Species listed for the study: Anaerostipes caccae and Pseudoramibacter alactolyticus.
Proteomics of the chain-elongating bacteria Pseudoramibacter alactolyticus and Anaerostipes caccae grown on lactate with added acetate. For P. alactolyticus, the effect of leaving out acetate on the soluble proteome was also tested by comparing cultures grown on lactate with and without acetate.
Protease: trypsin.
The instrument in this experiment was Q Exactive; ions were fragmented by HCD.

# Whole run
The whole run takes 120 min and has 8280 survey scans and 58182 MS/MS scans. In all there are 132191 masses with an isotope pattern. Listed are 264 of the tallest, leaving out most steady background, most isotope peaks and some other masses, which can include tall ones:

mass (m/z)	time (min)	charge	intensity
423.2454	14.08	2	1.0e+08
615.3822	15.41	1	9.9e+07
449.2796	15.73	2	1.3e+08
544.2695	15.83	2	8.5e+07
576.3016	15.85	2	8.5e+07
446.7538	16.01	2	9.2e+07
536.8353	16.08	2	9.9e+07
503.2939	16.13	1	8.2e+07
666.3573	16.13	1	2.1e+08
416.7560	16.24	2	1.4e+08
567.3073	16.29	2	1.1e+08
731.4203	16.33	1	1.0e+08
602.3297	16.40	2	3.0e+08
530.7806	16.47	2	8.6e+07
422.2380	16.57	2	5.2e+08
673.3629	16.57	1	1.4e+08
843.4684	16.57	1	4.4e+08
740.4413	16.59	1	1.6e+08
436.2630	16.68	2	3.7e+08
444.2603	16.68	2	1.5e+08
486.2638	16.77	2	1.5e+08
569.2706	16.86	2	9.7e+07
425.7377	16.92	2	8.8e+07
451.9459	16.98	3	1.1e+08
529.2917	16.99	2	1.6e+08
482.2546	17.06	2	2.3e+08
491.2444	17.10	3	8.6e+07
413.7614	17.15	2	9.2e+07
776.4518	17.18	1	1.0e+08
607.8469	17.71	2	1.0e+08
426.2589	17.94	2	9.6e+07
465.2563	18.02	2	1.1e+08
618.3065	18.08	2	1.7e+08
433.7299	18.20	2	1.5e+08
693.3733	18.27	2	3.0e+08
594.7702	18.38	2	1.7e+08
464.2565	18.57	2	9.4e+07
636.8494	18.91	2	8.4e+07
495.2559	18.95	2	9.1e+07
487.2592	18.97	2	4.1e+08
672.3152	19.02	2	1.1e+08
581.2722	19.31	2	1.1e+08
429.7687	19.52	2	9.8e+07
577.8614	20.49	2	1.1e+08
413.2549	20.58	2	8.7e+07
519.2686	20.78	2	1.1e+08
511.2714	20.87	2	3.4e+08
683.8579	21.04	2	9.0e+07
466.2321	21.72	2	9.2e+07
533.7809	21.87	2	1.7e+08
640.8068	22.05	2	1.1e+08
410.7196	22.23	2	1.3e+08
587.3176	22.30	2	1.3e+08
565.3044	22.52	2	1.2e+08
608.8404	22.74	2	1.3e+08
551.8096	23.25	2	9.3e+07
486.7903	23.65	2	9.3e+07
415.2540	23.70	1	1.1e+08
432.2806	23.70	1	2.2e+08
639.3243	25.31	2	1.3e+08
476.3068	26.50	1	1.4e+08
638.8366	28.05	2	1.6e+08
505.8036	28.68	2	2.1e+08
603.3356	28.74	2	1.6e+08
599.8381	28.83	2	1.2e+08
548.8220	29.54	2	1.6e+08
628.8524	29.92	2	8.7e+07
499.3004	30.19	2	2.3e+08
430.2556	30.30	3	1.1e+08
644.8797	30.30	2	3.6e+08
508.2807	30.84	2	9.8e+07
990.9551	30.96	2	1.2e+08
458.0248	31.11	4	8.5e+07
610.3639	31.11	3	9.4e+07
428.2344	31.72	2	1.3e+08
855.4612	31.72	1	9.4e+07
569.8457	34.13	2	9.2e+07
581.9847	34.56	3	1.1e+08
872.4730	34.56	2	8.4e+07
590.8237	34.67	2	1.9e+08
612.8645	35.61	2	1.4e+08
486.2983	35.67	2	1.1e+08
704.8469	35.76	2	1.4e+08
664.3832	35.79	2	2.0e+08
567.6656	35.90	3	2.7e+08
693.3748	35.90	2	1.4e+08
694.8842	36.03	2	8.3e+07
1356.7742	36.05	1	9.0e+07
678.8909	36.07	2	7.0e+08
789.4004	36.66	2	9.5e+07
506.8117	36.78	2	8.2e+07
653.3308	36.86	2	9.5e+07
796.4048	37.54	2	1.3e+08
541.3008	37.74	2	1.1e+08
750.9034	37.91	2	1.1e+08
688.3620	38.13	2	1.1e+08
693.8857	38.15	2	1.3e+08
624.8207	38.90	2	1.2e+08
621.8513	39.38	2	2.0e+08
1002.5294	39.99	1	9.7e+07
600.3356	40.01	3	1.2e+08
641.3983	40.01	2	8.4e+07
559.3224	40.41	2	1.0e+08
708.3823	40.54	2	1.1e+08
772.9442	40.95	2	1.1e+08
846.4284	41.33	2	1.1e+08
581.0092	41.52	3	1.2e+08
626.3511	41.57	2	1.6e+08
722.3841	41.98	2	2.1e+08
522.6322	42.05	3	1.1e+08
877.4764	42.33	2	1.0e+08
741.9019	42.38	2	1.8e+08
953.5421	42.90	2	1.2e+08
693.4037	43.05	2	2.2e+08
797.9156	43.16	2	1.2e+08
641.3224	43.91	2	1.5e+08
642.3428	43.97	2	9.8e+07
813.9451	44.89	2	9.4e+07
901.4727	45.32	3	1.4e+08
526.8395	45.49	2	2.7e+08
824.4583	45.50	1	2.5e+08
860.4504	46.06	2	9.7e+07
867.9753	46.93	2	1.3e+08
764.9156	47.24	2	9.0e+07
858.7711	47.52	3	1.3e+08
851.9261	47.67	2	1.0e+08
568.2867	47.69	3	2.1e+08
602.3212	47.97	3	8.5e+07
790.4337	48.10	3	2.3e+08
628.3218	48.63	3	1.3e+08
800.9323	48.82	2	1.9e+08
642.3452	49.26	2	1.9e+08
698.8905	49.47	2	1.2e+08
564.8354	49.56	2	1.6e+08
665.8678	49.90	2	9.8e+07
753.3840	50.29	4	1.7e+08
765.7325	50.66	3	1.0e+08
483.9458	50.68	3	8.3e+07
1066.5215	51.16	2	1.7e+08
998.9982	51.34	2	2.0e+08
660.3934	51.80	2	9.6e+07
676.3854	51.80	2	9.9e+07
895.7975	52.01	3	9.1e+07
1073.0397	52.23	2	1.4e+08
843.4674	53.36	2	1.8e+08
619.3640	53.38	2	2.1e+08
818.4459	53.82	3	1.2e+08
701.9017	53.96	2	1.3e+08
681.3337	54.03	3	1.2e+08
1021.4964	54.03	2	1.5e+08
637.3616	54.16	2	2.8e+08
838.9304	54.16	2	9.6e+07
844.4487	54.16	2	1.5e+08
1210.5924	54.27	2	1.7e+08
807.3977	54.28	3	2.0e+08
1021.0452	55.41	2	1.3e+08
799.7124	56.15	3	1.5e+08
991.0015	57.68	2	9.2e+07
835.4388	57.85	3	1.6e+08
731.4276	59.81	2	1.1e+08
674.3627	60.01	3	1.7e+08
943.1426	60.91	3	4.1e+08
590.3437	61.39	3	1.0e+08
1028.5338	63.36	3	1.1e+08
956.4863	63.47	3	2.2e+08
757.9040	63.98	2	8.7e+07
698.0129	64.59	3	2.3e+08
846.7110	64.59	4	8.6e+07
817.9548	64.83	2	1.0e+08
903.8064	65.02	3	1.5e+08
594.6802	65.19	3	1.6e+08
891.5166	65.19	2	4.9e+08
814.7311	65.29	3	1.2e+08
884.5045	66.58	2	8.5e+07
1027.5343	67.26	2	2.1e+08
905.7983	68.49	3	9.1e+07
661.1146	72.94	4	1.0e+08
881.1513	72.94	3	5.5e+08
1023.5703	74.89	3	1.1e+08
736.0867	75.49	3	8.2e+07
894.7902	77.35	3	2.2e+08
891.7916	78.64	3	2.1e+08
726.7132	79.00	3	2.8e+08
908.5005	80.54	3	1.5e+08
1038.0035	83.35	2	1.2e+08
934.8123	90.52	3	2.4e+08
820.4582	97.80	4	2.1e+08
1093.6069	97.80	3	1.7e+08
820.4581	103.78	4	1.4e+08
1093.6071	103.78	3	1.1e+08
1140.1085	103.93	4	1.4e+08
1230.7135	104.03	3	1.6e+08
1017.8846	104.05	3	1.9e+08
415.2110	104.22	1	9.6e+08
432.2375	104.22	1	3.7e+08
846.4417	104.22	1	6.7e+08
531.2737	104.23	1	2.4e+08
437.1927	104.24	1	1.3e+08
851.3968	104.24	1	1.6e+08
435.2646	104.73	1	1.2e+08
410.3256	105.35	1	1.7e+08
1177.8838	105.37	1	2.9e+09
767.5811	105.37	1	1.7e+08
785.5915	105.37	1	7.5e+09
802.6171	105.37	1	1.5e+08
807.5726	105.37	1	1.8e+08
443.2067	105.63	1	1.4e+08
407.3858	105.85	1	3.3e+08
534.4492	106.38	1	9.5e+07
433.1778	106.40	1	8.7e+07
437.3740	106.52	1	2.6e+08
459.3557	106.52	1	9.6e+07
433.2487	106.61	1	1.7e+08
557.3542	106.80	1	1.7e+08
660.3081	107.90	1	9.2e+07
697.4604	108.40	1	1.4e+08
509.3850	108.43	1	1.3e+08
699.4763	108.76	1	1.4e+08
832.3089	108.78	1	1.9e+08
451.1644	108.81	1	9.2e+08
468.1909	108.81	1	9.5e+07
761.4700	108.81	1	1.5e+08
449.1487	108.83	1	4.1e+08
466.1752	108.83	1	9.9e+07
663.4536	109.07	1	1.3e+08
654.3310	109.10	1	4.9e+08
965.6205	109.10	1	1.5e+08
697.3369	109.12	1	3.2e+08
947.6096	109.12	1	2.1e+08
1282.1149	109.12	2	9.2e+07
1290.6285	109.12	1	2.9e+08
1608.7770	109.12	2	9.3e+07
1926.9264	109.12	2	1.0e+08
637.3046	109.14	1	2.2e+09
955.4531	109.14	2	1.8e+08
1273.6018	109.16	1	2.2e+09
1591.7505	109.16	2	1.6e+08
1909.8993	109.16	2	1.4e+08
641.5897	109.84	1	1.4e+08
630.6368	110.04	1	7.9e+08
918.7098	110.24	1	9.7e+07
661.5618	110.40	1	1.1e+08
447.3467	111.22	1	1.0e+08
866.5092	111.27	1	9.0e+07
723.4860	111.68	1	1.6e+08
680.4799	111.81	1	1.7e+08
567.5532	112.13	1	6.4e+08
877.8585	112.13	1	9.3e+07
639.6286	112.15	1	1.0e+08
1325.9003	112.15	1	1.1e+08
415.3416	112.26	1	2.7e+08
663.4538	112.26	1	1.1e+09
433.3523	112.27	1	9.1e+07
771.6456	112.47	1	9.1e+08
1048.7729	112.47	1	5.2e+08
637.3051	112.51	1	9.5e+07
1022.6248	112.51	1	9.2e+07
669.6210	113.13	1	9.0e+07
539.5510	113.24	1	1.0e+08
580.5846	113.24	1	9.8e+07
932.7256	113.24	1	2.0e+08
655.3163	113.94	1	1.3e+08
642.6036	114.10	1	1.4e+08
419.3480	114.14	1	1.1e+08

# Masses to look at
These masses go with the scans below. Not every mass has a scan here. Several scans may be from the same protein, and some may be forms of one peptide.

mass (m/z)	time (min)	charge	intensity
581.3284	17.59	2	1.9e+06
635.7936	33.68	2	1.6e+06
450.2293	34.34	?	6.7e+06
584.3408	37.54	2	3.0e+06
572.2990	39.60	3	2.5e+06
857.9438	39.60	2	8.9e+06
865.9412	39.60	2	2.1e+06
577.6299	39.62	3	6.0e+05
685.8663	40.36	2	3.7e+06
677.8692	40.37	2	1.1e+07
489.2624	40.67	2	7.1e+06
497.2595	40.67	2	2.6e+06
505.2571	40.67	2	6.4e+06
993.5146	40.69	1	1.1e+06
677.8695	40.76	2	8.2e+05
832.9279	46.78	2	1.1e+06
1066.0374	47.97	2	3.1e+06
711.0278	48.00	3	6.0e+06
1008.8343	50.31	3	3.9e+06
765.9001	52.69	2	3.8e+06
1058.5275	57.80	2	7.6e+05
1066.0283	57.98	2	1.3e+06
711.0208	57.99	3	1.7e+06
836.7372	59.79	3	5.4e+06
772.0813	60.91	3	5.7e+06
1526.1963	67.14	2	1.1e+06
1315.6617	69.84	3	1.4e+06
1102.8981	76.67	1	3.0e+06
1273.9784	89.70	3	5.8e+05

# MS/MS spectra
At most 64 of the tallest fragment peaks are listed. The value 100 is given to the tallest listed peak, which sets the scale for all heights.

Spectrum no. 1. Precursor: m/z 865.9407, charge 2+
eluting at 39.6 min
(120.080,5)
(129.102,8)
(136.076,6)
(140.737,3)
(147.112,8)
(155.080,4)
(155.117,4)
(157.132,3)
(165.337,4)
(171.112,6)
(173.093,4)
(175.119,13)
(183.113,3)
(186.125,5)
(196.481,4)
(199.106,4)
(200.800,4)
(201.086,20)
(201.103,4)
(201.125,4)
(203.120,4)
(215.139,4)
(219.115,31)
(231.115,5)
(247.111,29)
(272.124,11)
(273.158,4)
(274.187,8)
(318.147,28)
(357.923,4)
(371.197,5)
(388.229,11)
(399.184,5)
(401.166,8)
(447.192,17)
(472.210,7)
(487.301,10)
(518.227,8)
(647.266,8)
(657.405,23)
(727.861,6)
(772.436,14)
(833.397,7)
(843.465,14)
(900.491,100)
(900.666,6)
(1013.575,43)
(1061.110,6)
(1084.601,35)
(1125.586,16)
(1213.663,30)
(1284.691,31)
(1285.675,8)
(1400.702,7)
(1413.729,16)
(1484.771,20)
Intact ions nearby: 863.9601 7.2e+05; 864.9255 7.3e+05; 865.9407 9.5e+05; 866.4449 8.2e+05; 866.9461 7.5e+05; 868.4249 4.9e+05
ID: M(+15.99)VAEAEALGADAVVNVR (prob. 99%)
Protein: UPF0145 protein HMP0721_2405 (HMP0721_2405, E6MK69)
Peak annotations:
* 171.11 = internal VA
* 173.09 = internal AE-CO
* 175.12 = y(1)+
* 183.11 = b(2)-CH4SO+
* 201.09 = internal AE
* 219.12 = a(2)+
* 247.11 = b(2)+
* 272.12 = internal AEA
* 274.19 = y(2)+
* 318.15 = b(3)+
* 388.23 = y(3)+
* 401.17 = internal AEAE
* 447.19 = b(4)+
* 487.30 = y(4)+
* 518.23 = b(5)+
* 647.27 = b(6)+
* 657.41 = y(6)+
* 772.44 = y(7)+
* 843.47 = y(8)+
* 900.49 = y(9)+
* 1013.58 = y(10)+
* 1084.60 = y(11)+
* 1213.66 = y(12)+
* 1284.69 = y(13)+
* 1413.73 = y(14)+
* 1484.77 = y(15)+

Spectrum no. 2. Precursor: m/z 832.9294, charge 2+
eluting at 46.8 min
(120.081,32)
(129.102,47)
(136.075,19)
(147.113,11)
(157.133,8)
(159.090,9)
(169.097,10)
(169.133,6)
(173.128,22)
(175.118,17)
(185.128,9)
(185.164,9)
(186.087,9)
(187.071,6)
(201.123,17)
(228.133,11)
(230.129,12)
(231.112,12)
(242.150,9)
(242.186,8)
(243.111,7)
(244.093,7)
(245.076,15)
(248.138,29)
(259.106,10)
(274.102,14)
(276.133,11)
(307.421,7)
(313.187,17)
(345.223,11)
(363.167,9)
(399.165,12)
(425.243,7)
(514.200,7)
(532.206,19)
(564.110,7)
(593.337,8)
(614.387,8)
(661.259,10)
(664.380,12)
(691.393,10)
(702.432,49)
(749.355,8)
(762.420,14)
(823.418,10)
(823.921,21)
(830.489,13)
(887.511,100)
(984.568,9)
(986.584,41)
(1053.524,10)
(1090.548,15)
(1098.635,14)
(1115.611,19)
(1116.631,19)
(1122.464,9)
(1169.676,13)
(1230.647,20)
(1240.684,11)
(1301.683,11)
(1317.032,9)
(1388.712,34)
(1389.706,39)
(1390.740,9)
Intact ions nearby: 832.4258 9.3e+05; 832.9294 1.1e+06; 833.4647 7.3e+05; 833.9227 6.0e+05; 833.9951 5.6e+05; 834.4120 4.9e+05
ID: QFSADEVGGAPFLGIR picked at isotope +1 (prob. 99%)
Protein: Phosphate acyltransferase (plsX, E6MEN1)
Peak annotations:
* 120.08 = imm F
* 169.10 = internal AP
* 175.12 = y(1)+
* 186.09 = internal GGA
* 187.07 = internal AD
* 245.08 = internal DE
* 248.14 = a(2)+
* 259.11 = b(2)-NH3+
* 274.10 = internal SAD
* 276.13 = b(2)+
* 345.22 = y(3)+
* 363.17 = b(3)+
* 532.21 = b(5)-NH3+
* 702.43 = y(6)+
* 823.42 = prec-H2O++
* 823.92 = prec-NH3++
* 830.49 = y(8)+
* 887.51 = y(9)+
* 986.58 = y(10)+
* 1115.61 = y(11)+
* 1230.65 = y(12)+
* 1301.68 = y(13)+
* 1388.71 = y(14)+
* 1389.71 = y(14)+ 13C

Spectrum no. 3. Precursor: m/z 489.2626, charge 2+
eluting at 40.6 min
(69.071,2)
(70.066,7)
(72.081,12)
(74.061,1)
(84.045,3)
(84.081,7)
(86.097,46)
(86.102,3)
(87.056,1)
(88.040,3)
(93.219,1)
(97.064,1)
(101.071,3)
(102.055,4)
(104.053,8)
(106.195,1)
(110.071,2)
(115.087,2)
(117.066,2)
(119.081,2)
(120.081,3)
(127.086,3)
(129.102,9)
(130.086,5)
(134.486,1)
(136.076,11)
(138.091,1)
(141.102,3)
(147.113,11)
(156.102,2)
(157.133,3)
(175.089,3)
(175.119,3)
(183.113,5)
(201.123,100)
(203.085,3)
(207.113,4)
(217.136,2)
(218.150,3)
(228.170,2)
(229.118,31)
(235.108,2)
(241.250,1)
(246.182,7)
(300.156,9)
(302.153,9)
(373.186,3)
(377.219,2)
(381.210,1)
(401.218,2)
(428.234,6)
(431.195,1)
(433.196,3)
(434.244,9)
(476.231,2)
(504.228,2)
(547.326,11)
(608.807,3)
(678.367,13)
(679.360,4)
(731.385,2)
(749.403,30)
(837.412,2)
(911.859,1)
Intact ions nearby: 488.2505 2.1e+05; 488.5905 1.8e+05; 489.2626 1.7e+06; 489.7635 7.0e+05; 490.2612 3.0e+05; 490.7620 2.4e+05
ID: DLAMLGMVK (prob. 99%)
Protein: UPF0145 protein HMP0721_2405 (HMP0721_2405, E6MK69)
Peak annotations:
* 72.08 = imm V
* 84.08 = imm K-NH3
* 86.10 = imm L/I
* 88.04 = a(1)+
* 104.05 = imm M
* 129.10 = y(1)-H2O+
* 130.09 = y(1)-NH3+
* 147.11 = y(1)+
* 175.09 = internal AM-CO
* 201.12 = a(2)+
* 203.09 = internal AM
* 228.17 = y(2)-H2O+
* 229.12 = b(2)+
* 246.18 = y(2)+
* 300.16 = b(3)+
* 302.15 = internal MLG
* 377.22 = y(3)+
* 401.22 = internal LGMV
* 431.20 = b(4)+
* 433.20 = internal MLGM
* 434.24 = y(4)+
* 547.33 = y(5)+
* 678.37 = y(6)+
* 749.40 = y(7)+

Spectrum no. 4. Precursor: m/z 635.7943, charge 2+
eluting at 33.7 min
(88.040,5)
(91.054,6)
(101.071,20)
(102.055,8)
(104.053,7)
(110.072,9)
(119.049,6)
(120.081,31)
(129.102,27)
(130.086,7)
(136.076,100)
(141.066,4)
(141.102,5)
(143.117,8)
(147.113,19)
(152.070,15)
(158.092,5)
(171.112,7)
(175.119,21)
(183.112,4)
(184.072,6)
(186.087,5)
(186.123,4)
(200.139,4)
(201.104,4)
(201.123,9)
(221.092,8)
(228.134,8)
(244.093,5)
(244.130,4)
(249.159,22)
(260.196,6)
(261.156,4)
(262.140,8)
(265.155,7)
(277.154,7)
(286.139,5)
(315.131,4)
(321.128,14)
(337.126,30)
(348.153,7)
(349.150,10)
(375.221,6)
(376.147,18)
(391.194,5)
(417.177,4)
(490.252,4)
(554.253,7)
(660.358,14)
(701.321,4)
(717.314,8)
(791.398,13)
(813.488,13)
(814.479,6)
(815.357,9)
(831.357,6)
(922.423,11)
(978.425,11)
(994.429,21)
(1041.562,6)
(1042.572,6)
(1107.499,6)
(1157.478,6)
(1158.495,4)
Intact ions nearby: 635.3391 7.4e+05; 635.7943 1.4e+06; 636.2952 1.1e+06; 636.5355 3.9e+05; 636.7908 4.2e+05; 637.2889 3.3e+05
ID: YGQMMGLDIDK (prob. 99%)
Protein: Phosphogluconate dehydrogenase (Decarboxylating), NAD binding domain protein (HMP0721_1573, E6MI40)
Peak annotations:
* 88.04 = imm D
* 101.07 = imm Q
* 104.05 = imm M
* 129.10 = y(1)-H2O+
* 130.09 = y(1)-NH3+
* 136.08 = imm Y
* 147.11 = y(1)+
* 221.09 = b(2)+
* 244.13 = y(2)-H2O+
* 262.14 = y(2)+
* 286.14 = internal GLD
* 349.15 = b(3)+
* 375.22 = y(3)+
* 417.18 = internal MGLD
* 490.25 = y(4)+
* 554.25 = y(10)++
* 660.36 = y(6)+
* 791.40 = y(7)+
* 922.42 = y(8)+
* 1107.50 = y(10)+

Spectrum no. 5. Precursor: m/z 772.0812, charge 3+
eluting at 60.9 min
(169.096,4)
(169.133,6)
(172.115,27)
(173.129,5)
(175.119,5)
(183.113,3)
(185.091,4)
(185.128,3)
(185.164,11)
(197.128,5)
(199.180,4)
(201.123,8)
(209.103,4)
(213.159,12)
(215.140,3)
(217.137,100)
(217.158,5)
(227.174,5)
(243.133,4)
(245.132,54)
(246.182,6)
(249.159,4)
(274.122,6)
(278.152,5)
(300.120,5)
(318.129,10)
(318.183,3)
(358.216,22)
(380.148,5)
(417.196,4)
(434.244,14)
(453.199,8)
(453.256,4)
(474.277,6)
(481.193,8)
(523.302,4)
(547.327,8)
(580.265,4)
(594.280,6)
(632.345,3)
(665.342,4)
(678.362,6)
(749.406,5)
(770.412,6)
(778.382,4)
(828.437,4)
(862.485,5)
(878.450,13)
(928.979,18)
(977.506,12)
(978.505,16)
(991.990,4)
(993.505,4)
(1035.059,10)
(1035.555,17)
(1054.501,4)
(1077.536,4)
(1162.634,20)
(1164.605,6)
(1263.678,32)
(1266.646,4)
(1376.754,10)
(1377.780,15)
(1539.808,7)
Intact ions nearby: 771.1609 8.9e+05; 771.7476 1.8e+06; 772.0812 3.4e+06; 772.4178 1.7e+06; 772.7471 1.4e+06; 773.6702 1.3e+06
ID: MILVTTDYITGKDLAMLGMVK picked at isotope +1 (prob. 99%)
Protein: UPF0145 protein HMP0721_2405 (HMP0721_2405, E6MK69)
Peak annotations:
* 173.13 = internal VT-CO
* 183.11 = internal VT-H2O
* 185.13 = internal LA
* 185.16 = internal LV-CO
* 197.13 = internal IT-H2O
* 199.18 = internal IL-CO
* 201.12 = internal VT
* 213.16 = internal LV
* 215.14 = internal IT
* 217.14 = a(2)+
* 227.17 = internal IL
* 245.13 = b(2)+
* 246.18 = y(2)+
* 300.12 = internal TTD-H2O
* 318.13 = internal TTD
* 358.22 = b(3)+
* 417.20 = internal VTTD
* 434.24 = y(4)+
* 481.19 = internal TTDY
* 547.33 = y(5)+
* 632.35 = y(12)++
* 678.36 = y(6)+
* 749.41 = y(7)+
* 770.41 = y(14)++
* 862.49 = y(8)+
* 878.45 = y(16)++
* 928.98 = y(17)++
* 977.51 = y(9)+
* 978.51 = y(18)++
* 1035.06 = y(19)++
* 1035.56 = y(19)++ 13C
* 1162.63 = y(11)+
* 1263.68 = y(12)+
* 1376.75 = y(13)+
* 1539.81 = y(14)+

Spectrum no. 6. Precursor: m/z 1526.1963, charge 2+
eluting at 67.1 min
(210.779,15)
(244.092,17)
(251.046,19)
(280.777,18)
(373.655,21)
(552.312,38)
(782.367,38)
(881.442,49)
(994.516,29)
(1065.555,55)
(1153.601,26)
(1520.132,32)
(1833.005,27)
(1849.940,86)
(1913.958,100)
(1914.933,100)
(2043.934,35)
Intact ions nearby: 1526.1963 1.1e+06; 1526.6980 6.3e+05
ID: unidentified

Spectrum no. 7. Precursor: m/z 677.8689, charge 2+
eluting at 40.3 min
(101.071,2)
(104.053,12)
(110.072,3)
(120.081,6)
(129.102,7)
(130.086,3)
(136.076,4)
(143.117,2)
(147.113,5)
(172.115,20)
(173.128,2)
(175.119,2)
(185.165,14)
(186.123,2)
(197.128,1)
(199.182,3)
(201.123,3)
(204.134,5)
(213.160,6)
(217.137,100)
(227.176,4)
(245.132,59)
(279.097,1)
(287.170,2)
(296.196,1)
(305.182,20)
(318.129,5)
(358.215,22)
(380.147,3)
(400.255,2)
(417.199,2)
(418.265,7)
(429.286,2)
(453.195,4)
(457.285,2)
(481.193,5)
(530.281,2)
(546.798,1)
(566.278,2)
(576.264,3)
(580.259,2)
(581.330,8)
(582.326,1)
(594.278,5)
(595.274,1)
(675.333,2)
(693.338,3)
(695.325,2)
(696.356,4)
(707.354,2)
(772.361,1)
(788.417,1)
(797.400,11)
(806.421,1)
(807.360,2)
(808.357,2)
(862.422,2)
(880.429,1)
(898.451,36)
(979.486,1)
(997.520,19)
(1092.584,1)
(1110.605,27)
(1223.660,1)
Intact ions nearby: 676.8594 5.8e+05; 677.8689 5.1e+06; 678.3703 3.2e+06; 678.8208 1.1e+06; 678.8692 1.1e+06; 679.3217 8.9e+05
ID: MILVTTDYITGK (prob. 99%)
Protein: UPF0145 protein HMP0721_2405 (HMP0721_2405, E6MK69)
Peak annotations:
* 104.05 = imm M
* 129.10 = y(1)-H2O+
* 130.09 = y(1)-NH3+
* 136.08 = imm Y
* 147.11 = y(1)+
* 173.13 = internal VT-CO
* 185.17 = internal LV-CO
* 186.12 = y(2)-H2O+
* 199.18 = internal IL-CO
* 201.12 = internal VT
* 204.13 = y(2)+
* 213.16 = internal LV
* 217.14 = a(2)+
* 227.18 = internal IL
* 245.13 = b(2)+
* 279.10 = internal DY
* 287.17 = y(3)-H2O+
* 305.18 = y(3)+
* 318.13 = internal TTD
* 358.22 = b(3)+
* 380.15 = internal TDY
* 400.26 = y(4)-H2O+
* 417.20 = internal VTTD
* 418.27 = y(4)+
* 429.29 = a(4)+
* 457.29 = b(4)+
* 481.19 = internal TTDY
* 546.80 = y(10)-H2O++
* 581.33 = y(5)+
* 696.36 = y(6)+
* 797.40 = y(7)+
* 898.45 = y(8)+
* 997.52 = y(9)+
* 1092.58 = y(10)-H2O+
* 1110.61 = y(10)+

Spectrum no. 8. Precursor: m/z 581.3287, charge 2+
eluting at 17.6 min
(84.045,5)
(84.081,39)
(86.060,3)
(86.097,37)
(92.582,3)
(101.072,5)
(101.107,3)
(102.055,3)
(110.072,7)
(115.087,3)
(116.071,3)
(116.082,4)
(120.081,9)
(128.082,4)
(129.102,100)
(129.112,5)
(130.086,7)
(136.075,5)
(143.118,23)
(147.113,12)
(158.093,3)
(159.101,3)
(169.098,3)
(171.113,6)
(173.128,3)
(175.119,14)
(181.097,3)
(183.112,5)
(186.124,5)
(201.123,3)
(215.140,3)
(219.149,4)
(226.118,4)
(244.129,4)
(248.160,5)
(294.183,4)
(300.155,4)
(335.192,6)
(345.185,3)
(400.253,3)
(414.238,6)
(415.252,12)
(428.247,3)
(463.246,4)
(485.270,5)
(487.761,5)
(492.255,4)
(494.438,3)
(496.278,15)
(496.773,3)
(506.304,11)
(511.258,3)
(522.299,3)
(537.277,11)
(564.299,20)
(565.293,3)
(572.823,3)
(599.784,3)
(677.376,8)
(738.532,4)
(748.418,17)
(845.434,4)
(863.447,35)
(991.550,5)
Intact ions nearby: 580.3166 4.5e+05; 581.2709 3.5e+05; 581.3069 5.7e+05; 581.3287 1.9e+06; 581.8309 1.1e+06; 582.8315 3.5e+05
ID: GLKDAITQSTK (prob. 99%)
Protein: Phosphate acyltransferase (plsX, E6MEN1)
Peak annotations:
* 84.05 = imm Q-NH3
* 84.08 = imm K-NH3
* 86.10 = imm L/I
* 101.07 = imm Q
* 101.11 = imm K
* 129.10 = y(1)-H2O+
* 130.09 = y(1)-NH3+
* 143.12 = a(2)+
* 147.11 = y(1)+
* 171.11 = b(2)+
* 248.16 = y(2)+
* 300.16 = internal DAI
* 335.19 = y(3)+
* 414.24 = b(4)+
* 428.25 = internal LKDA
* 463.25 = y(4)+
* 485.27 = b(5)+
* 487.76 = y(9)-NH3++
* 496.28 = y(9)++
* 564.30 = y(5)+
* 572.82 = prec-NH3++
* 677.38 = y(6)+
* 748.42 = y(7)+
* 845.43 = y(8)-H2O+
* 863.45 = y(8)+
* 991.55 = y(9)+

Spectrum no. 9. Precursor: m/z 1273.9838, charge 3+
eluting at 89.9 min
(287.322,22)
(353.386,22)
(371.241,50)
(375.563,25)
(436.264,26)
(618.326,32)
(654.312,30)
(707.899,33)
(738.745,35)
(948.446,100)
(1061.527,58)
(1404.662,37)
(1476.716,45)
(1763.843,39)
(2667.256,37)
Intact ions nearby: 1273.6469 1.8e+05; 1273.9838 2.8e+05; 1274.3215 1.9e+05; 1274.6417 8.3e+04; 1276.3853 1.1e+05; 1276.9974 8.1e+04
ID: GSAIQNVLTSLSYPEDAIQILEADEVIGFDEEPVR picked at isotope +2 (prob. 40%); GSAIQN(+0.98)VLTSLSYPEDAIQILEADEVIGFDEEPVR picked at isotope +1 (prob. 10%); GSAIQ(+0.98)NVLTSLSYPEDAIQILEADEVIGFDEEPVR picked at isotope +1 (prob. 5%)
The 1 Da shift has two readings: isotope or deamidation.
Protein: Phosphate acyltransferase (plsX, E6MEN1), if the peptide is right
Peak annotations (top candidate):
* 371.24 = y(3)+
* 654.31 = internal PEDAIQ
* 948.45 = y(8)+
* 1061.53 = y(9)+
* 1404.66 = y(12)+

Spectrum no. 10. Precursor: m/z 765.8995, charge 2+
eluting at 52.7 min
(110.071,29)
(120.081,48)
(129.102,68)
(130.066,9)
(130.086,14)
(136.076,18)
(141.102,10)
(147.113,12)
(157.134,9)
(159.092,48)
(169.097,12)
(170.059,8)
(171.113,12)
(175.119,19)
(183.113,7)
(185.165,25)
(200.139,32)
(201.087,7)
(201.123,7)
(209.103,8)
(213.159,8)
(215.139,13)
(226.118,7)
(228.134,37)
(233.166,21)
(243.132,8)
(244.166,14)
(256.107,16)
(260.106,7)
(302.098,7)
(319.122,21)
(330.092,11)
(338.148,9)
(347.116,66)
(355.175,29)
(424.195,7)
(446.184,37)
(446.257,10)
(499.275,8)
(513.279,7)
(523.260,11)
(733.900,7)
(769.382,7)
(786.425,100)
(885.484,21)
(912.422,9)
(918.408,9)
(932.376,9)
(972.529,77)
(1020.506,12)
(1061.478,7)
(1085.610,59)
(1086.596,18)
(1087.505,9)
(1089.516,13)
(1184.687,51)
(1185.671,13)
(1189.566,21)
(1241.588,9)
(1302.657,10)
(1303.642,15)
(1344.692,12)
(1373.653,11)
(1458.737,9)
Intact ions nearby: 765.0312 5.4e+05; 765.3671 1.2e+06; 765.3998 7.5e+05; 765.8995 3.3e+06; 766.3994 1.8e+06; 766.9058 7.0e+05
ID: WC(+57.02)VISVPTVGWAR (prob. 99%)
Protein: Thermophilic metalloprotease (M29) (HMP0721_0460, E6MEM7)
Peak annotations:
* 159.09 = imm W
* 175.12 = y(1)+
* 183.11 = internal IS-H2O
* 185.17 = internal VI-CO
* 201.12 = internal IS
* 213.16 = internal VI
* 260.11 = internal C(+57.02)V
* 319.12 = a(2)+
* 347.12 = b(2)+
* 446.18 = b(3)+
* 786.43 = y(7)+
* 885.48 = y(8)+
* 972.53 = y(9)+
* 1085.61 = y(10)+
* 1184.69 = y(11)+
* 1344.69 = y(12)+

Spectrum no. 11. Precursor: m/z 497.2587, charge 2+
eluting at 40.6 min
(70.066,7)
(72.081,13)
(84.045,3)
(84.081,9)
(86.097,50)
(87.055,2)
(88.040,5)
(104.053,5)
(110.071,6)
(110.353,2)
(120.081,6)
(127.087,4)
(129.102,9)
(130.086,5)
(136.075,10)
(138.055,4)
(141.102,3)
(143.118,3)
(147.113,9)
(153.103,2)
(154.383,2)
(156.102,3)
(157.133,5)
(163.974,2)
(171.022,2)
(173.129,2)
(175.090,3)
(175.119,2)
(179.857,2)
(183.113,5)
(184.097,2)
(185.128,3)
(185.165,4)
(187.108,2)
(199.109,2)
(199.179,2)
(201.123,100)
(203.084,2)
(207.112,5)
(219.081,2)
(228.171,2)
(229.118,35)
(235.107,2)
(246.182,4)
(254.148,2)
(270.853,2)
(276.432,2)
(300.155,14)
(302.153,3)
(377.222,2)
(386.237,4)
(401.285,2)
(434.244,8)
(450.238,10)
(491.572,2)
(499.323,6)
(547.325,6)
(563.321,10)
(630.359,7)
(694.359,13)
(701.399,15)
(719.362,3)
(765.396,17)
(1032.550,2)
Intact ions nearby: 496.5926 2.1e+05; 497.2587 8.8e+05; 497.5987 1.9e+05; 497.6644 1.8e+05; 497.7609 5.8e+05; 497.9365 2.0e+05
Against scan 3, the neutral mass is about 15.99 Da heavier. Recurring here: that scan's b(2)+, b(3)+, y(1)+, y(2)+, y(3)+, y(4)+ and y(5)+. Moved by the same mass: that scan's y(6)+ to 694.36, y(7)+ to 765.40.
ID: DLAM(+15.99)LGMVK (prob. 85%); DLAMLGM(+15.99)VK (prob. 15%)
The fragments leave the site open.
Protein: UPF0145 protein HMP0721_2405 (HMP0721_2405, E6MK69)
Peak annotations (top candidate):
* 72.08 = imm V
* 84.08 = imm K-NH3
* 86.10 = imm L/I
* 88.04 = a(1)+
* 104.05 = imm M
* 129.10 = y(1)-H2O+
* 130.09 = y(1)-NH3+
* 147.11 = y(1)+
* 157.13 = internal LA-CO
* 185.13 = internal LA
* 201.12 = a(2)+
* 219.08 = internal AM(+15.99)
* 228.17 = y(2)-H2O+
* 229.12 = b(2)+
* 246.18 = y(2)+
* 300.16 = b(3)+
* 302.15 = internal LGM
* 377.22 = y(3)+
* 434.24 = y(4)+
* 547.33 = y(5)+
* 694.36 = y(6)+
* 701.40 = y(7)-CH4SO+
* 765.40 = y(7)+

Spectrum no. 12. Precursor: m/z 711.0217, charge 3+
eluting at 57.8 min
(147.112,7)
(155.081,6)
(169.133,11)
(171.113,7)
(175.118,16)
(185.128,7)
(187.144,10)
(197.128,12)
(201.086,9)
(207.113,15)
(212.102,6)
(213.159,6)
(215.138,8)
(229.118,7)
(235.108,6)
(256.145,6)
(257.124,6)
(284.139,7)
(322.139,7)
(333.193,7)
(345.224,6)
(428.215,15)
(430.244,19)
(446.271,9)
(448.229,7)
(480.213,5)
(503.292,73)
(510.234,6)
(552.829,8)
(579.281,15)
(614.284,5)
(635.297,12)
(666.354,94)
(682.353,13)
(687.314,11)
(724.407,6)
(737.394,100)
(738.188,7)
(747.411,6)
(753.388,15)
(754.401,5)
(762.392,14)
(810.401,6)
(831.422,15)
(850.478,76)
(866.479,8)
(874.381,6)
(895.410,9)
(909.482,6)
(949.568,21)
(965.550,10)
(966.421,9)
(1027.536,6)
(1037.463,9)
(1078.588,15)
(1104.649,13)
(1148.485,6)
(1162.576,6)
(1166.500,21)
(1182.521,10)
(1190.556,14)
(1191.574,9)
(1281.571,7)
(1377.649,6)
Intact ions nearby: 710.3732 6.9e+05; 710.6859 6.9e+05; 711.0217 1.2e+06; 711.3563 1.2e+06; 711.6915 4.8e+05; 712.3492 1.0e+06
ID: YASSAVM(+15.99)QGAAEVIAYGTAVR (prob. 99%)
Protein: UPF0145 protein HMP0721_2405 (HMP0721_2405, E6MK69)
Peak annotations:
* 171.11 = internal AV
* 175.12 = y(1)+
* 185.13 = internal IA
* 201.09 = internal AE
* 207.11 = a(2)+
* 213.16 = internal VI
* 229.12 = internal EV
* 235.11 = b(2)+
* 257.12 = internal QGA
* 322.14 = b(3)+
* 345.22 = y(3)+
* 446.27 = y(4)+
* 480.21 = b(5)+
* 503.29 = y(5)+
* 579.28 = b(6)+
* 666.35 = y(6)+
* 737.39 = y(7)+
* 850.48 = y(8)+
* 1078.59 = y(10)+
* 1281.57 = b(13)+

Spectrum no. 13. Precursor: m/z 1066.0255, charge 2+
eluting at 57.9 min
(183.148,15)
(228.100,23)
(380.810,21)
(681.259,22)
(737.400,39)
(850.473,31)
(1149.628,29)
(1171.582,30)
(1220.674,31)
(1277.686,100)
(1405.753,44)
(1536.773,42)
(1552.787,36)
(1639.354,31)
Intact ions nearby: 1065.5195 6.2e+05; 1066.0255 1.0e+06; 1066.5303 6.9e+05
ID: YASSAVM(+15.99)QGAAEVIAYGTAVR (prob. 90%)
Protein: UPF0145 protein HMP0721_2405 (HMP0721_2405, E6MK69)
Peak annotations:
* 737.40 = y(7)+
* 850.47 = y(8)+
* 1149.63 = y(11)+
* 1220.67 = y(12)+
* 1277.69 = y(13)+
* 1405.75 = y(14)+
* 1552.79 = y(15)+

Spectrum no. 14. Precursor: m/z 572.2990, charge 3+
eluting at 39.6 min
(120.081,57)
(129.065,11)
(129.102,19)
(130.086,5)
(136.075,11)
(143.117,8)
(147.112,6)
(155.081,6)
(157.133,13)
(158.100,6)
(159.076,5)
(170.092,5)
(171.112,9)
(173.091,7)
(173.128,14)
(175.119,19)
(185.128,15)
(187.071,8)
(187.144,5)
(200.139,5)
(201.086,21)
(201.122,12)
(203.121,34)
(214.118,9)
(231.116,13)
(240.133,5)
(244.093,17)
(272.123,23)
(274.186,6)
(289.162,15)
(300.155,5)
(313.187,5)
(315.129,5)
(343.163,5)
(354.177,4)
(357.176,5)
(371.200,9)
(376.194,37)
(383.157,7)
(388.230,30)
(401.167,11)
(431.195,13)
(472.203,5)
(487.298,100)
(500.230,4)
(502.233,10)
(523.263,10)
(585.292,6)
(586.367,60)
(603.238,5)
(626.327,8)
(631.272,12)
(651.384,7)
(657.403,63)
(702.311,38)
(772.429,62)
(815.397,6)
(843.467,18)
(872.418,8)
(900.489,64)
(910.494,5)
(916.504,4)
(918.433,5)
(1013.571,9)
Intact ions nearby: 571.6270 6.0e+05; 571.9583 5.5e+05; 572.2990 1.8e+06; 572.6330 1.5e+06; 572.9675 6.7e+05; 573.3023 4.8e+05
Compared with scan 1, this peptide measures about 15.99 Da lighter. Recurring here: scan 1's y(2)+, y(3)+, y(4)+, y(6)+, y(7)+, y(8)+, y(9)+ and y(10)+. Moved by the same mass: scan 1's b(2)+ to 231.12, b(4)+ to 431.20, b(5)+ to 502.23, b(6)+ to 631.27.
ID: MVAEAEALGADAVVNVR (prob. 99%)
Protein: UPF0145 protein HMP0721_2405 (HMP0721_2405, E6MK69)
Peak annotations:
* 129.07 = internal GA
* 143.12 = internal VA-CO
* 157.13 = internal AL-CO
* 159.08 = internal AD-CO
* 171.11 = internal VA
* 173.09 = internal AE-CO
* 175.12 = y(1)+
* 185.13 = internal AL
* 187.07 = internal AD
* 201.09 = internal AE
* 203.12 = a(2)+
* 214.12 = internal VN
* 231.12 = b(2)+
* 244.09 = internal GAD
* 272.12 = internal AEA
* 274.19 = y(2)+
* 300.16 = internal VAE
* 313.19 = internal VVN
* 315.13 = internal GADA
* 357.18 = internal LGAD
* 371.20 = y(3)-NH3+
* 388.23 = y(3)+
* 401.17 = internal AEAE
* 431.20 = b(4)+
* 487.30 = y(4)+
* 502.23 = b(5)+
* 586.37 = y(5)+
* 631.27 = b(6)+
* 657.40 = y(6)+
* 702.31 = b(7)+
* 772.43 = y(7)+
* 815.40 = b(8)+
* 843.47 = y(8)+
* 872.42 = b(9)+
* 900.49 = y(9)+
* 1013.57 = y(10)+

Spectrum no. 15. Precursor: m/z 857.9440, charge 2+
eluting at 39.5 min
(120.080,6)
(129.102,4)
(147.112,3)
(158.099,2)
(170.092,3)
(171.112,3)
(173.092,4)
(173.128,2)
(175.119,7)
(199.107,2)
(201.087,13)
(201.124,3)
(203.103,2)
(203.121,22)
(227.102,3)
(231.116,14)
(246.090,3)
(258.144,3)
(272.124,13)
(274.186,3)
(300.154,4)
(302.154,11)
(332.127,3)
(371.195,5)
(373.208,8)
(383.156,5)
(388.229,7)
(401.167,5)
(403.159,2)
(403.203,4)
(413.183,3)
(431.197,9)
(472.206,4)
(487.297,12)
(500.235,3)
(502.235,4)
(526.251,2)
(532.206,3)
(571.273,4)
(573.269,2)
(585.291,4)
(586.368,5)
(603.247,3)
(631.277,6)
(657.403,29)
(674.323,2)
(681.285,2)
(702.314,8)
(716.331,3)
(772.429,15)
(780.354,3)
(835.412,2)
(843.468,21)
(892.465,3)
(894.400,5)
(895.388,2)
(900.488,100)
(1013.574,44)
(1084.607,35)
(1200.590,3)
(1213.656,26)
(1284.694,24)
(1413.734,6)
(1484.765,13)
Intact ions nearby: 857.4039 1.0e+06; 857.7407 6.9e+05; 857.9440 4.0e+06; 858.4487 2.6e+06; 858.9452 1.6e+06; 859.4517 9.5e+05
Same neutral mass as scan 14, at another charge and at about the same time. The peaks in common include that scan's y(3)+, y(4)+, y(5)+, y(6)+, y(7)+, y(8)+, y(9)+ and y(10)+.
ID: MVAEAEALGADAVVNVR (prob. 99%)
Protein: UPF0145 protein HMP0721_2405 (HMP0721_2405, E6MK69)
Peak annotations:
* 171.11 = internal VA
* 173.09 = internal AE-CO
* 175.12 = y(1)+
* 201.09 = internal AE
* 203.12 = a(2)+
* 231.12 = b(2)+
* 272.12 = internal AEA
* 274.19 = y(2)+
* 300.15 = internal VAE
* 302.15 = b(3)+
* 371.20 = internal VAEA
* 388.23 = y(3)+
* 401.17 = internal AEAE
* 403.20 = a(4)+
* 413.18 = b(4)-H2O+
* 431.20 = b(4)+
* 487.30 = y(4)+
* 502.24 = b(5)+
* 586.37 = y(5)+
* 631.28 = b(6)+
* 657.40 = y(6)+
* 702.31 = b(7)+
* 772.43 = y(7)+
* 843.47 = y(8)+
* 900.49 = y(9)+
* 1013.57 = y(10)+
* 1084.61 = y(11)+
* 1213.66 = y(12)+
* 1284.69 = y(13)+
* 1413.73 = y(14)+
* 1484.77 = y(15)+

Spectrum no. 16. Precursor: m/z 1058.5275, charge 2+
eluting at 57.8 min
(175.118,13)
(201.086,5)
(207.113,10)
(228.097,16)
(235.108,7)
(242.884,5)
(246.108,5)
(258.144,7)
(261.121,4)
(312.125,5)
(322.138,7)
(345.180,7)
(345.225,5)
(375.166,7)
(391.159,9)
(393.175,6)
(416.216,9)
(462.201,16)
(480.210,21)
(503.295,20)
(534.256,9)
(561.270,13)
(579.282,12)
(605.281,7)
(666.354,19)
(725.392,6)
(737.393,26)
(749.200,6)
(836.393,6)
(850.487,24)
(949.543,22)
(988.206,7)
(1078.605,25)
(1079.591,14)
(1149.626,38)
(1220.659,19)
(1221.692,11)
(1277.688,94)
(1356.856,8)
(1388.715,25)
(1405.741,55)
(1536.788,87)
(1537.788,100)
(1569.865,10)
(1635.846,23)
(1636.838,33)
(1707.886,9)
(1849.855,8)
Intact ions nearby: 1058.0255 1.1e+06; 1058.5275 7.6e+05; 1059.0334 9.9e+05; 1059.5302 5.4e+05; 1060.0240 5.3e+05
ID: YASSAVMQGAAEVIAYGTAVR picked at isotope +1 (prob. 90%)
Protein: UPF0145 protein HMP0721_2405 (HMP0721_2405, E6MK69)
Peak annotations:
* 175.12 = y(1)+
* 201.09 = internal AE
* 207.11 = a(2)+
* 228.10 = internal ASS-H2O
* 235.11 = b(2)+
* 246.11 = internal ASS
* 258.14 = internal SAV
* 322.14 = b(3)+
* 345.23 = y(3)+
* 391.16 = b(4)-H2O+
* 393.18 = internal AYGT
* 462.20 = b(5)-H2O+
* 480.21 = b(5)+
* 503.30 = y(5)+
* 561.27 = b(6)-H2O+
* 579.28 = b(6)+
* 666.35 = y(6)+
* 737.39 = y(7)+
* 850.49 = y(8)+
* 949.54 = y(9)+
* 1078.61 = y(10)+
* 1149.63 = y(11)+
* 1220.66 = y(12)+
* 1277.69 = y(13)+
* 1388.72 = y(14)-NH3+
* 1405.74 = y(14)+
* 1536.79 = y(15)+
* 1537.79 = y(15)+ 13C
* 1635.85 = y(16)+
* 1636.84 = y(16)+ 13C

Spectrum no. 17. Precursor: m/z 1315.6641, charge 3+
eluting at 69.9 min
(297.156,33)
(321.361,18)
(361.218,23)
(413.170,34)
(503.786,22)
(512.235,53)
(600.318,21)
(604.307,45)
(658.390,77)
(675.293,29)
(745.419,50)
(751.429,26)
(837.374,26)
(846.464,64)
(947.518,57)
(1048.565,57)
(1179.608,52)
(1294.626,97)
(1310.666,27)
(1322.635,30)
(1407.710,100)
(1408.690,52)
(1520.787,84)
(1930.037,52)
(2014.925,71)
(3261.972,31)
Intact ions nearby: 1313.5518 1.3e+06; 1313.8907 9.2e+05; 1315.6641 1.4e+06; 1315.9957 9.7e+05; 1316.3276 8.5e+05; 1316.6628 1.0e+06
ID: DVESVYFGEEAHPGIIEAAPAGALLIDMTTTSPSLSVR picked at isotope +1 (prob. 90%)
Protein: Phosphogluconate dehydrogenase (Decarboxylating), NAD binding domain protein (HMP0721_1573, E6MI40)
Peak annotations:
* 297.16 = internal APAG
* 361.22 = y(3)+
* 413.17 = b(4)-H2O+
* 512.24 = b(5)-H2O+
* 658.39 = y(6)+
* 675.29 = b(6)-H2O+
* 745.42 = y(7)+
* 846.46 = y(8)+
* 947.52 = y(9)+
* 1048.57 = y(10)+
* 1179.61 = y(11)+
* 1294.63 = y(12)+
* 1407.71 = y(13)+
* 1520.79 = y(14)+
* 1930.04 = y(19)+
* 2014.93 = b(19)+

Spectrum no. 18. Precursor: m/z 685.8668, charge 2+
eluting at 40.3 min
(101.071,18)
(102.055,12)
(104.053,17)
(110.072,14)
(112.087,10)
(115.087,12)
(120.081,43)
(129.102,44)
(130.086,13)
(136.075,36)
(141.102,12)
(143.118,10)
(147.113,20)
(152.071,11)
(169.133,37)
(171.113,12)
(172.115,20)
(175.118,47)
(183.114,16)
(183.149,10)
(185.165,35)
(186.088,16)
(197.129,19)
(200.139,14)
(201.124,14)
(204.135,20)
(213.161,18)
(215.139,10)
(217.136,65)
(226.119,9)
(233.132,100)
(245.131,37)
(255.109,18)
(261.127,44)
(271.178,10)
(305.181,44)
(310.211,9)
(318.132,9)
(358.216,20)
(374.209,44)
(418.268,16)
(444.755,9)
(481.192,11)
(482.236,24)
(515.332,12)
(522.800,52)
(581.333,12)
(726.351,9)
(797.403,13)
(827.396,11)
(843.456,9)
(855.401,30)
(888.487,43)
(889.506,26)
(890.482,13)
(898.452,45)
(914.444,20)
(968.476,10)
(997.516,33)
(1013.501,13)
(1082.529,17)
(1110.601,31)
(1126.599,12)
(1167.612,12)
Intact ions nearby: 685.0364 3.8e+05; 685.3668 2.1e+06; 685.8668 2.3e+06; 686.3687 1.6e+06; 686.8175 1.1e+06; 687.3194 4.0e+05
Against scan 7, this peptide measures about 16.00 Da heavier. Recurring here: scan 7's y(2)+, y(3)+, y(4)+, y(5)+, y(7)+, y(8)+, y(9)+ and y(10)+. Shifted by that mass: that scan's b(2)+ to 261.13, b(3)+ to 374.21.
ID: M(+15.99)ILVTTDYITGK (prob. 99%)
Protein: UPF0145 protein HMP0721_2405 (HMP0721_2405, E6MK69)
Peak annotations:
* 104.05 = imm M
* 129.10 = y(1)-H2O+
* 130.09 = y(1)-NH3+
* 136.08 = imm Y
* 147.11 = y(1)+
* 197.13 = b(2)-CH4SO+
* 204.14 = y(2)+
* 233.13 = a(2)+
* 261.13 = b(2)+
* 305.18 = y(3)+
* 310.21 = b(3)-CH4SO+
* 318.13 = internal TTD
* 374.21 = b(3)+
* 418.27 = y(4)+
* 481.19 = internal TTDY
* 581.33 = y(5)+
* 797.40 = y(7)+
* 898.45 = y(8)+
* 997.52 = y(9)+
* 1110.60 = y(10)+
* 1167.61 = b(10)+

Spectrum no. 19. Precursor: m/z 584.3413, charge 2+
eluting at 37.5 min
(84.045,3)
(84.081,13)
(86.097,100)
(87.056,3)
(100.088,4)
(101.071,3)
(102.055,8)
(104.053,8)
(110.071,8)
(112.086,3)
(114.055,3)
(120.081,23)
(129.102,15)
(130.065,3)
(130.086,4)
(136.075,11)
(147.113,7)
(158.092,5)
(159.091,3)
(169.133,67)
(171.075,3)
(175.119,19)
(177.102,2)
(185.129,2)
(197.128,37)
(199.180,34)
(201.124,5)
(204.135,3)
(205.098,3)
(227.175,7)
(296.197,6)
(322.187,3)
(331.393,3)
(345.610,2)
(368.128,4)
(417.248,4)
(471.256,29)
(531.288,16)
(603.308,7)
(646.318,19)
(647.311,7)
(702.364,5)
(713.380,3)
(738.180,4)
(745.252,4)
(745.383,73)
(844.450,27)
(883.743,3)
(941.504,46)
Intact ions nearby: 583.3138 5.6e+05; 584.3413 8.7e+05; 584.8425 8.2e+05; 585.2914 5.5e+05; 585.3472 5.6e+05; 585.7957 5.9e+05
ID: LLPVVDNLER (prob. 99%)
Protein: Protein GrpE (grpE, E6MK01)
Peak annotations:
* 84.05 = imm E-H2O
* 86.10 = imm L/I
* 87.06 = imm N
* 102.06 = imm E
* 112.09 = imm R-NH3
* 158.09 = y(1)-NH3+
* 169.13 = internal PV-CO
* 175.12 = y(1)+
* 197.13 = internal PV
* 199.18 = a(2)+
* 227.18 = b(2)+
* 296.20 = internal PVV
* 417.25 = y(3)+
* 471.26 = y(8)++
* 531.29 = y(4)+
* 646.32 = y(5)+
* 745.38 = y(6)+
* 844.45 = y(7)+
* 941.50 = y(8)+

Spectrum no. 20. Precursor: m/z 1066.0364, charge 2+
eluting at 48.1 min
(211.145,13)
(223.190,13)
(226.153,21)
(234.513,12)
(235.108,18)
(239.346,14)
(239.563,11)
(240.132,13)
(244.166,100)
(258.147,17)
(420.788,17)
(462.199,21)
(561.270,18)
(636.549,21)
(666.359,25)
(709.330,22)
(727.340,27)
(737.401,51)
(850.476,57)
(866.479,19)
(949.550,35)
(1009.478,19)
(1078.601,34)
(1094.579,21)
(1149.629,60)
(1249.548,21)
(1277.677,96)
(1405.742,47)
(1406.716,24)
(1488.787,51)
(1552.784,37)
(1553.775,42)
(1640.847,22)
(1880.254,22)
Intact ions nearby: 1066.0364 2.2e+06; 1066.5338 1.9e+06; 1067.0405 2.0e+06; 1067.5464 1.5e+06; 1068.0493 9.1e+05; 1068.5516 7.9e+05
The same neutral mass as scan 12, in a different charge state, but 10 min earlier. Recurring here: scan 12's b(2)+, y(6)+, y(7)+, y(8)+ and y(10)+.
ID: YASSAVM(+15.99)QGAAEVIAYGTAVR (prob. 90%)
Protein: UPF0145 protein HMP0721_2405 (HMP0721_2405, E6MK69)
Peak annotations:
* 235.11 = b(2)+
* 240.13 = internal SAV-H2O
* 258.15 = internal SAV
* 462.20 = b(5)-H2O+
* 561.27 = b(6)-H2O+
* 666.36 = y(6)+
* 737.40 = y(7)+
* 850.48 = y(8)+
* 949.55 = y(9)+
* 1078.60 = y(10)+
* 1149.63 = y(11)+
* 1277.68 = y(13)+
* 1405.74 = y(14)+
* 1488.79 = y(15)-CH4SO+
* 1552.78 = y(15)+
* 1553.78 = y(15)+ 13C

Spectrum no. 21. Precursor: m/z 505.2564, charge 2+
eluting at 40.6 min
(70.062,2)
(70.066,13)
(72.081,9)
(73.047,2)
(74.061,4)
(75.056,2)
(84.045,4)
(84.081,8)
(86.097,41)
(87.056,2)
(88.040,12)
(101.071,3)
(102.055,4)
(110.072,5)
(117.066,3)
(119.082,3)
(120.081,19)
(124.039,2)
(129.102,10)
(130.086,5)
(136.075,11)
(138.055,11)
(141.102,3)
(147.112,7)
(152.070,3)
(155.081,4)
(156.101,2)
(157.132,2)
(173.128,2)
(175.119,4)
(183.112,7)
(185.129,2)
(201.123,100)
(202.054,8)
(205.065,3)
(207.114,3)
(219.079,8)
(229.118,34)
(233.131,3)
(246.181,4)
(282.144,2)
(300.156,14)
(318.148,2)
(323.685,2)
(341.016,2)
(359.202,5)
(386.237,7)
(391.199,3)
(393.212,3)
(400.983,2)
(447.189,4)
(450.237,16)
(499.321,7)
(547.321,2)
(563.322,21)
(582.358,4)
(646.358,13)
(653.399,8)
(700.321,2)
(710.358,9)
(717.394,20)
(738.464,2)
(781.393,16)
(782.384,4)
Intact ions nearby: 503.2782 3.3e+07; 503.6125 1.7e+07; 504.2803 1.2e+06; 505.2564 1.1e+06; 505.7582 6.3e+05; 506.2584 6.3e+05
Relative to scan 11, the neutral mass is about 16.00 Da heavier. Shared peaks include scan 11's b(2)+, b(3)+, y(1)+ and y(2)+. Shifted by that mass: scan 11's y(3)+ to 393.21, y(4)+ to 450.24, y(5)+ to 563.32, y(6)+ to 710.36, y(7)+ to 781.39.
ID: DLAM(+15.99)LGM(+15.99)VK (prob. 99%)
Protein: UPF0145 protein HMP0721_2405 (HMP0721_2405, E6MK69)
Peak annotations:
* 72.08 = imm V
* 84.08 = imm K-NH3
* 86.10 = imm L/I
* 88.04 = a(1)+
* 129.10 = y(1)-H2O+
* 130.09 = y(1)-NH3+
* 147.11 = y(1)+
* 157.13 = internal LA-CO
* 185.13 = internal LA
* 201.12 = a(2)+
* 205.07 = internal GM(+15.99)
* 219.08 = internal AM(+15.99)
* 229.12 = b(2)+
* 246.18 = y(2)+
* 282.14 = b(3)-H2O+
* 300.16 = b(3)+
* 318.15 = internal M(+15.99)LG
* 359.20 = y(7)-CH4SO++
* 386.24 = y(4)-CH4SO+
* 391.20 = y(7)++
* 393.21 = y(3)+
* 447.19 = b(4)+
* 450.24 = y(4)+
* 499.32 = y(5)-CH4SO+
* 563.32 = y(5)+
* 646.36 = y(6)-CH4SO+
* 710.36 = y(6)+
* 717.39 = y(7)-CH4SO+
* 781.39 = y(7)+

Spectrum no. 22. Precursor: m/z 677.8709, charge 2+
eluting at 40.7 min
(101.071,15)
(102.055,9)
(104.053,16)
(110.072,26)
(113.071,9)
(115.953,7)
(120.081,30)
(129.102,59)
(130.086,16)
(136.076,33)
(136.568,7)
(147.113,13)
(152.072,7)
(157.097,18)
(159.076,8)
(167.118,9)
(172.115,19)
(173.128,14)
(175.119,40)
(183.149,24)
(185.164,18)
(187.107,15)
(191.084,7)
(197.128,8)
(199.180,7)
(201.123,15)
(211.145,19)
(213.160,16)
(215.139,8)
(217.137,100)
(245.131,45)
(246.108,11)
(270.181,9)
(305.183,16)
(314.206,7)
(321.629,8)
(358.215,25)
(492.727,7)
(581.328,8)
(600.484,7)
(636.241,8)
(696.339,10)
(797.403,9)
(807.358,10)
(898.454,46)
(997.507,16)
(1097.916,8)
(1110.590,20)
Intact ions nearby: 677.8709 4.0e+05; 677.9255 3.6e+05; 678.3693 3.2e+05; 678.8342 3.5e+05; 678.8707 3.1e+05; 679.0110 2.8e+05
Same precursor as scan 7 and at about the same time. Recurring here: that scan's b(2)+, b(3)+, y(1)+, y(3)+, y(5)+, y(7)+ and y(8)+.
ID: MILVTTDYITGK (prob. 99%)
Protein: UPF0145 protein HMP0721_2405 (HMP0721_2405, E6MK69)
Peak annotations:
* 104.05 = imm M
* 129.10 = y(1)-H2O+
* 130.09 = y(1)-NH3+
* 136.08 = imm Y
* 147.11 = y(1)+
* 159.08 = internal TG
* 173.13 = internal VT-CO
* 185.16 = internal LV-CO
* 187.11 = y(2)-NH3+
* 197.13 = internal IT-H2O
* 201.12 = internal VT
* 213.16 = internal LV
* 215.14 = internal IT
* 217.14 = a(2)+
* 245.13 = b(2)+
* 305.18 = y(3)+
* 314.21 = internal LVT
* 358.22 = b(3)+
* 581.33 = y(5)+
* 797.40 = y(7)+
* 898.45 = y(8)+

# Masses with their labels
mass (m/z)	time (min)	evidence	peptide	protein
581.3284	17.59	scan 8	GLKDAITQSTK	plsX
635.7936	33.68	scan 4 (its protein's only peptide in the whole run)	YGQMMGLDIDK	Phosphogluconate dehydrogenase (Decarboxylating), NAD binding domain protein (E6MI40) (rests on one peptide)
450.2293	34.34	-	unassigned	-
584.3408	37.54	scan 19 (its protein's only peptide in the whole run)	LLPVVDNLER	grpE (rests on one peptide)
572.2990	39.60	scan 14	MVAEAEALGADAVVNVR	UPF0145 protein HMP0721_2405 (E6MK69)
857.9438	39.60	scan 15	MVAEAEALGADAVVNVR	UPF0145 protein HMP0721_2405 (E6MK69)
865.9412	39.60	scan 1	M(+15.99)VAEAEALGADAVVNVR	UPF0145 protein HMP0721_2405 (E6MK69)
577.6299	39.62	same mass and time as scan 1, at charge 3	M(+15.99)VAEAEALGADAVVNVR	UPF0145 protein HMP0721_2405 (E6MK69)
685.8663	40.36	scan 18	M(+15.99)ILVTTDYITGK	UPF0145 protein HMP0721_2405 (E6MK69)
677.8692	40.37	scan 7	MILVTTDYITGK	UPF0145 protein HMP0721_2405 (E6MK69)
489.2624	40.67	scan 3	DLAMLGMVK	UPF0145 protein HMP0721_2405 (E6MK69)
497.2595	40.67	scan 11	DLAM(+15.99)LGMVK (site uncertain)	UPF0145 protein HMP0721_2405 (E6MK69)
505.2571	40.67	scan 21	DLAM(+15.99)LGM(+15.99)VK	UPF0145 protein HMP0721_2405 (E6MK69)
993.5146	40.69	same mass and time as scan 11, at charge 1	DLAM(+15.99)LGMVK (site uncertain)	UPF0145 protein HMP0721_2405 (E6MK69)
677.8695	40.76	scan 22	MILVTTDYITGK	UPF0145 protein HMP0721_2405 (E6MK69)
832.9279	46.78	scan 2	QFSADEVGGAPFLGIR picked at isotope +1	plsX
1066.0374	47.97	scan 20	YASSAVM(+15.99)QGAAEVIAYGTAVR	UPF0145 protein HMP0721_2405 (E6MK69)
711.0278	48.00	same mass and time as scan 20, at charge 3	YASSAVM(+15.99)QGAAEVIAYGTAVR	UPF0145 protein HMP0721_2405 (E6MK69)
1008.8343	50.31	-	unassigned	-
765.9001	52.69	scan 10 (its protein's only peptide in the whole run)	WC(+57.02)VISVPTVGWAR	Thermophilic metalloprotease (M29) (E6MEM7) (rests on one peptide)
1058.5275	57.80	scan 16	YASSAVMQGAAEVIAYGTAVR picked at isotope +1	UPF0145 protein HMP0721_2405 (E6MK69)
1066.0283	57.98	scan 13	YASSAVM(+15.99)QGAAEVIAYGTAVR	UPF0145 protein HMP0721_2405 (E6MK69)
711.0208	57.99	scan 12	YASSAVM(+15.99)QGAAEVIAYGTAVR	UPF0145 protein HMP0721_2405 (E6MK69)
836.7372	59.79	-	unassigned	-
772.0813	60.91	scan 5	MILVTTDYITGKDLAMLGMVK picked at isotope +1	UPF0145 protein HMP0721_2405 (E6MK69)
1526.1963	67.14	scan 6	unassigned	-
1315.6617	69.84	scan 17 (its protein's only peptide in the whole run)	DVESVYFGEEAHPGIIEAAPAGALLIDMTTTSPSLSVR picked at isotope +1	Phosphogluconate dehydrogenase (Decarboxylating), NAD binding domain protein (E6MI40) (rests on one peptide)
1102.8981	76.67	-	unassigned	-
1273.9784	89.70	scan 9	GSAIQNVLTSLSYPEDAIQILEADEVIGFDEEPVR picked at isotope +2 (only a guess)	plsX, if the peptide is right

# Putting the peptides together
- Scans 1, 3, 5, 7, 11, 12, 13, 14, 15, 16, 18, 20, 21 and 22: 5 peptides of UPF0145 protein HMP0721_2405 (HMP0721_2405, E6MK69). These scans cover residues 1-21 and 64-101 of its 104 residues.
- Scans 2 and 8: 2 peptides of Phosphate acyltransferase (plsX, E6MEN1). These scans cover residues 245-255 and 273-288 of its 342 residues. Scan 9 may belong here too.
- Scans 4 and 17: 2 peptides of Phosphogluconate dehydrogenase (Decarboxylating), NAD binding domain protein (HMP0721_1573, E6MI40). These scans cover residues 80-117 and 204-214 of its 312 residues.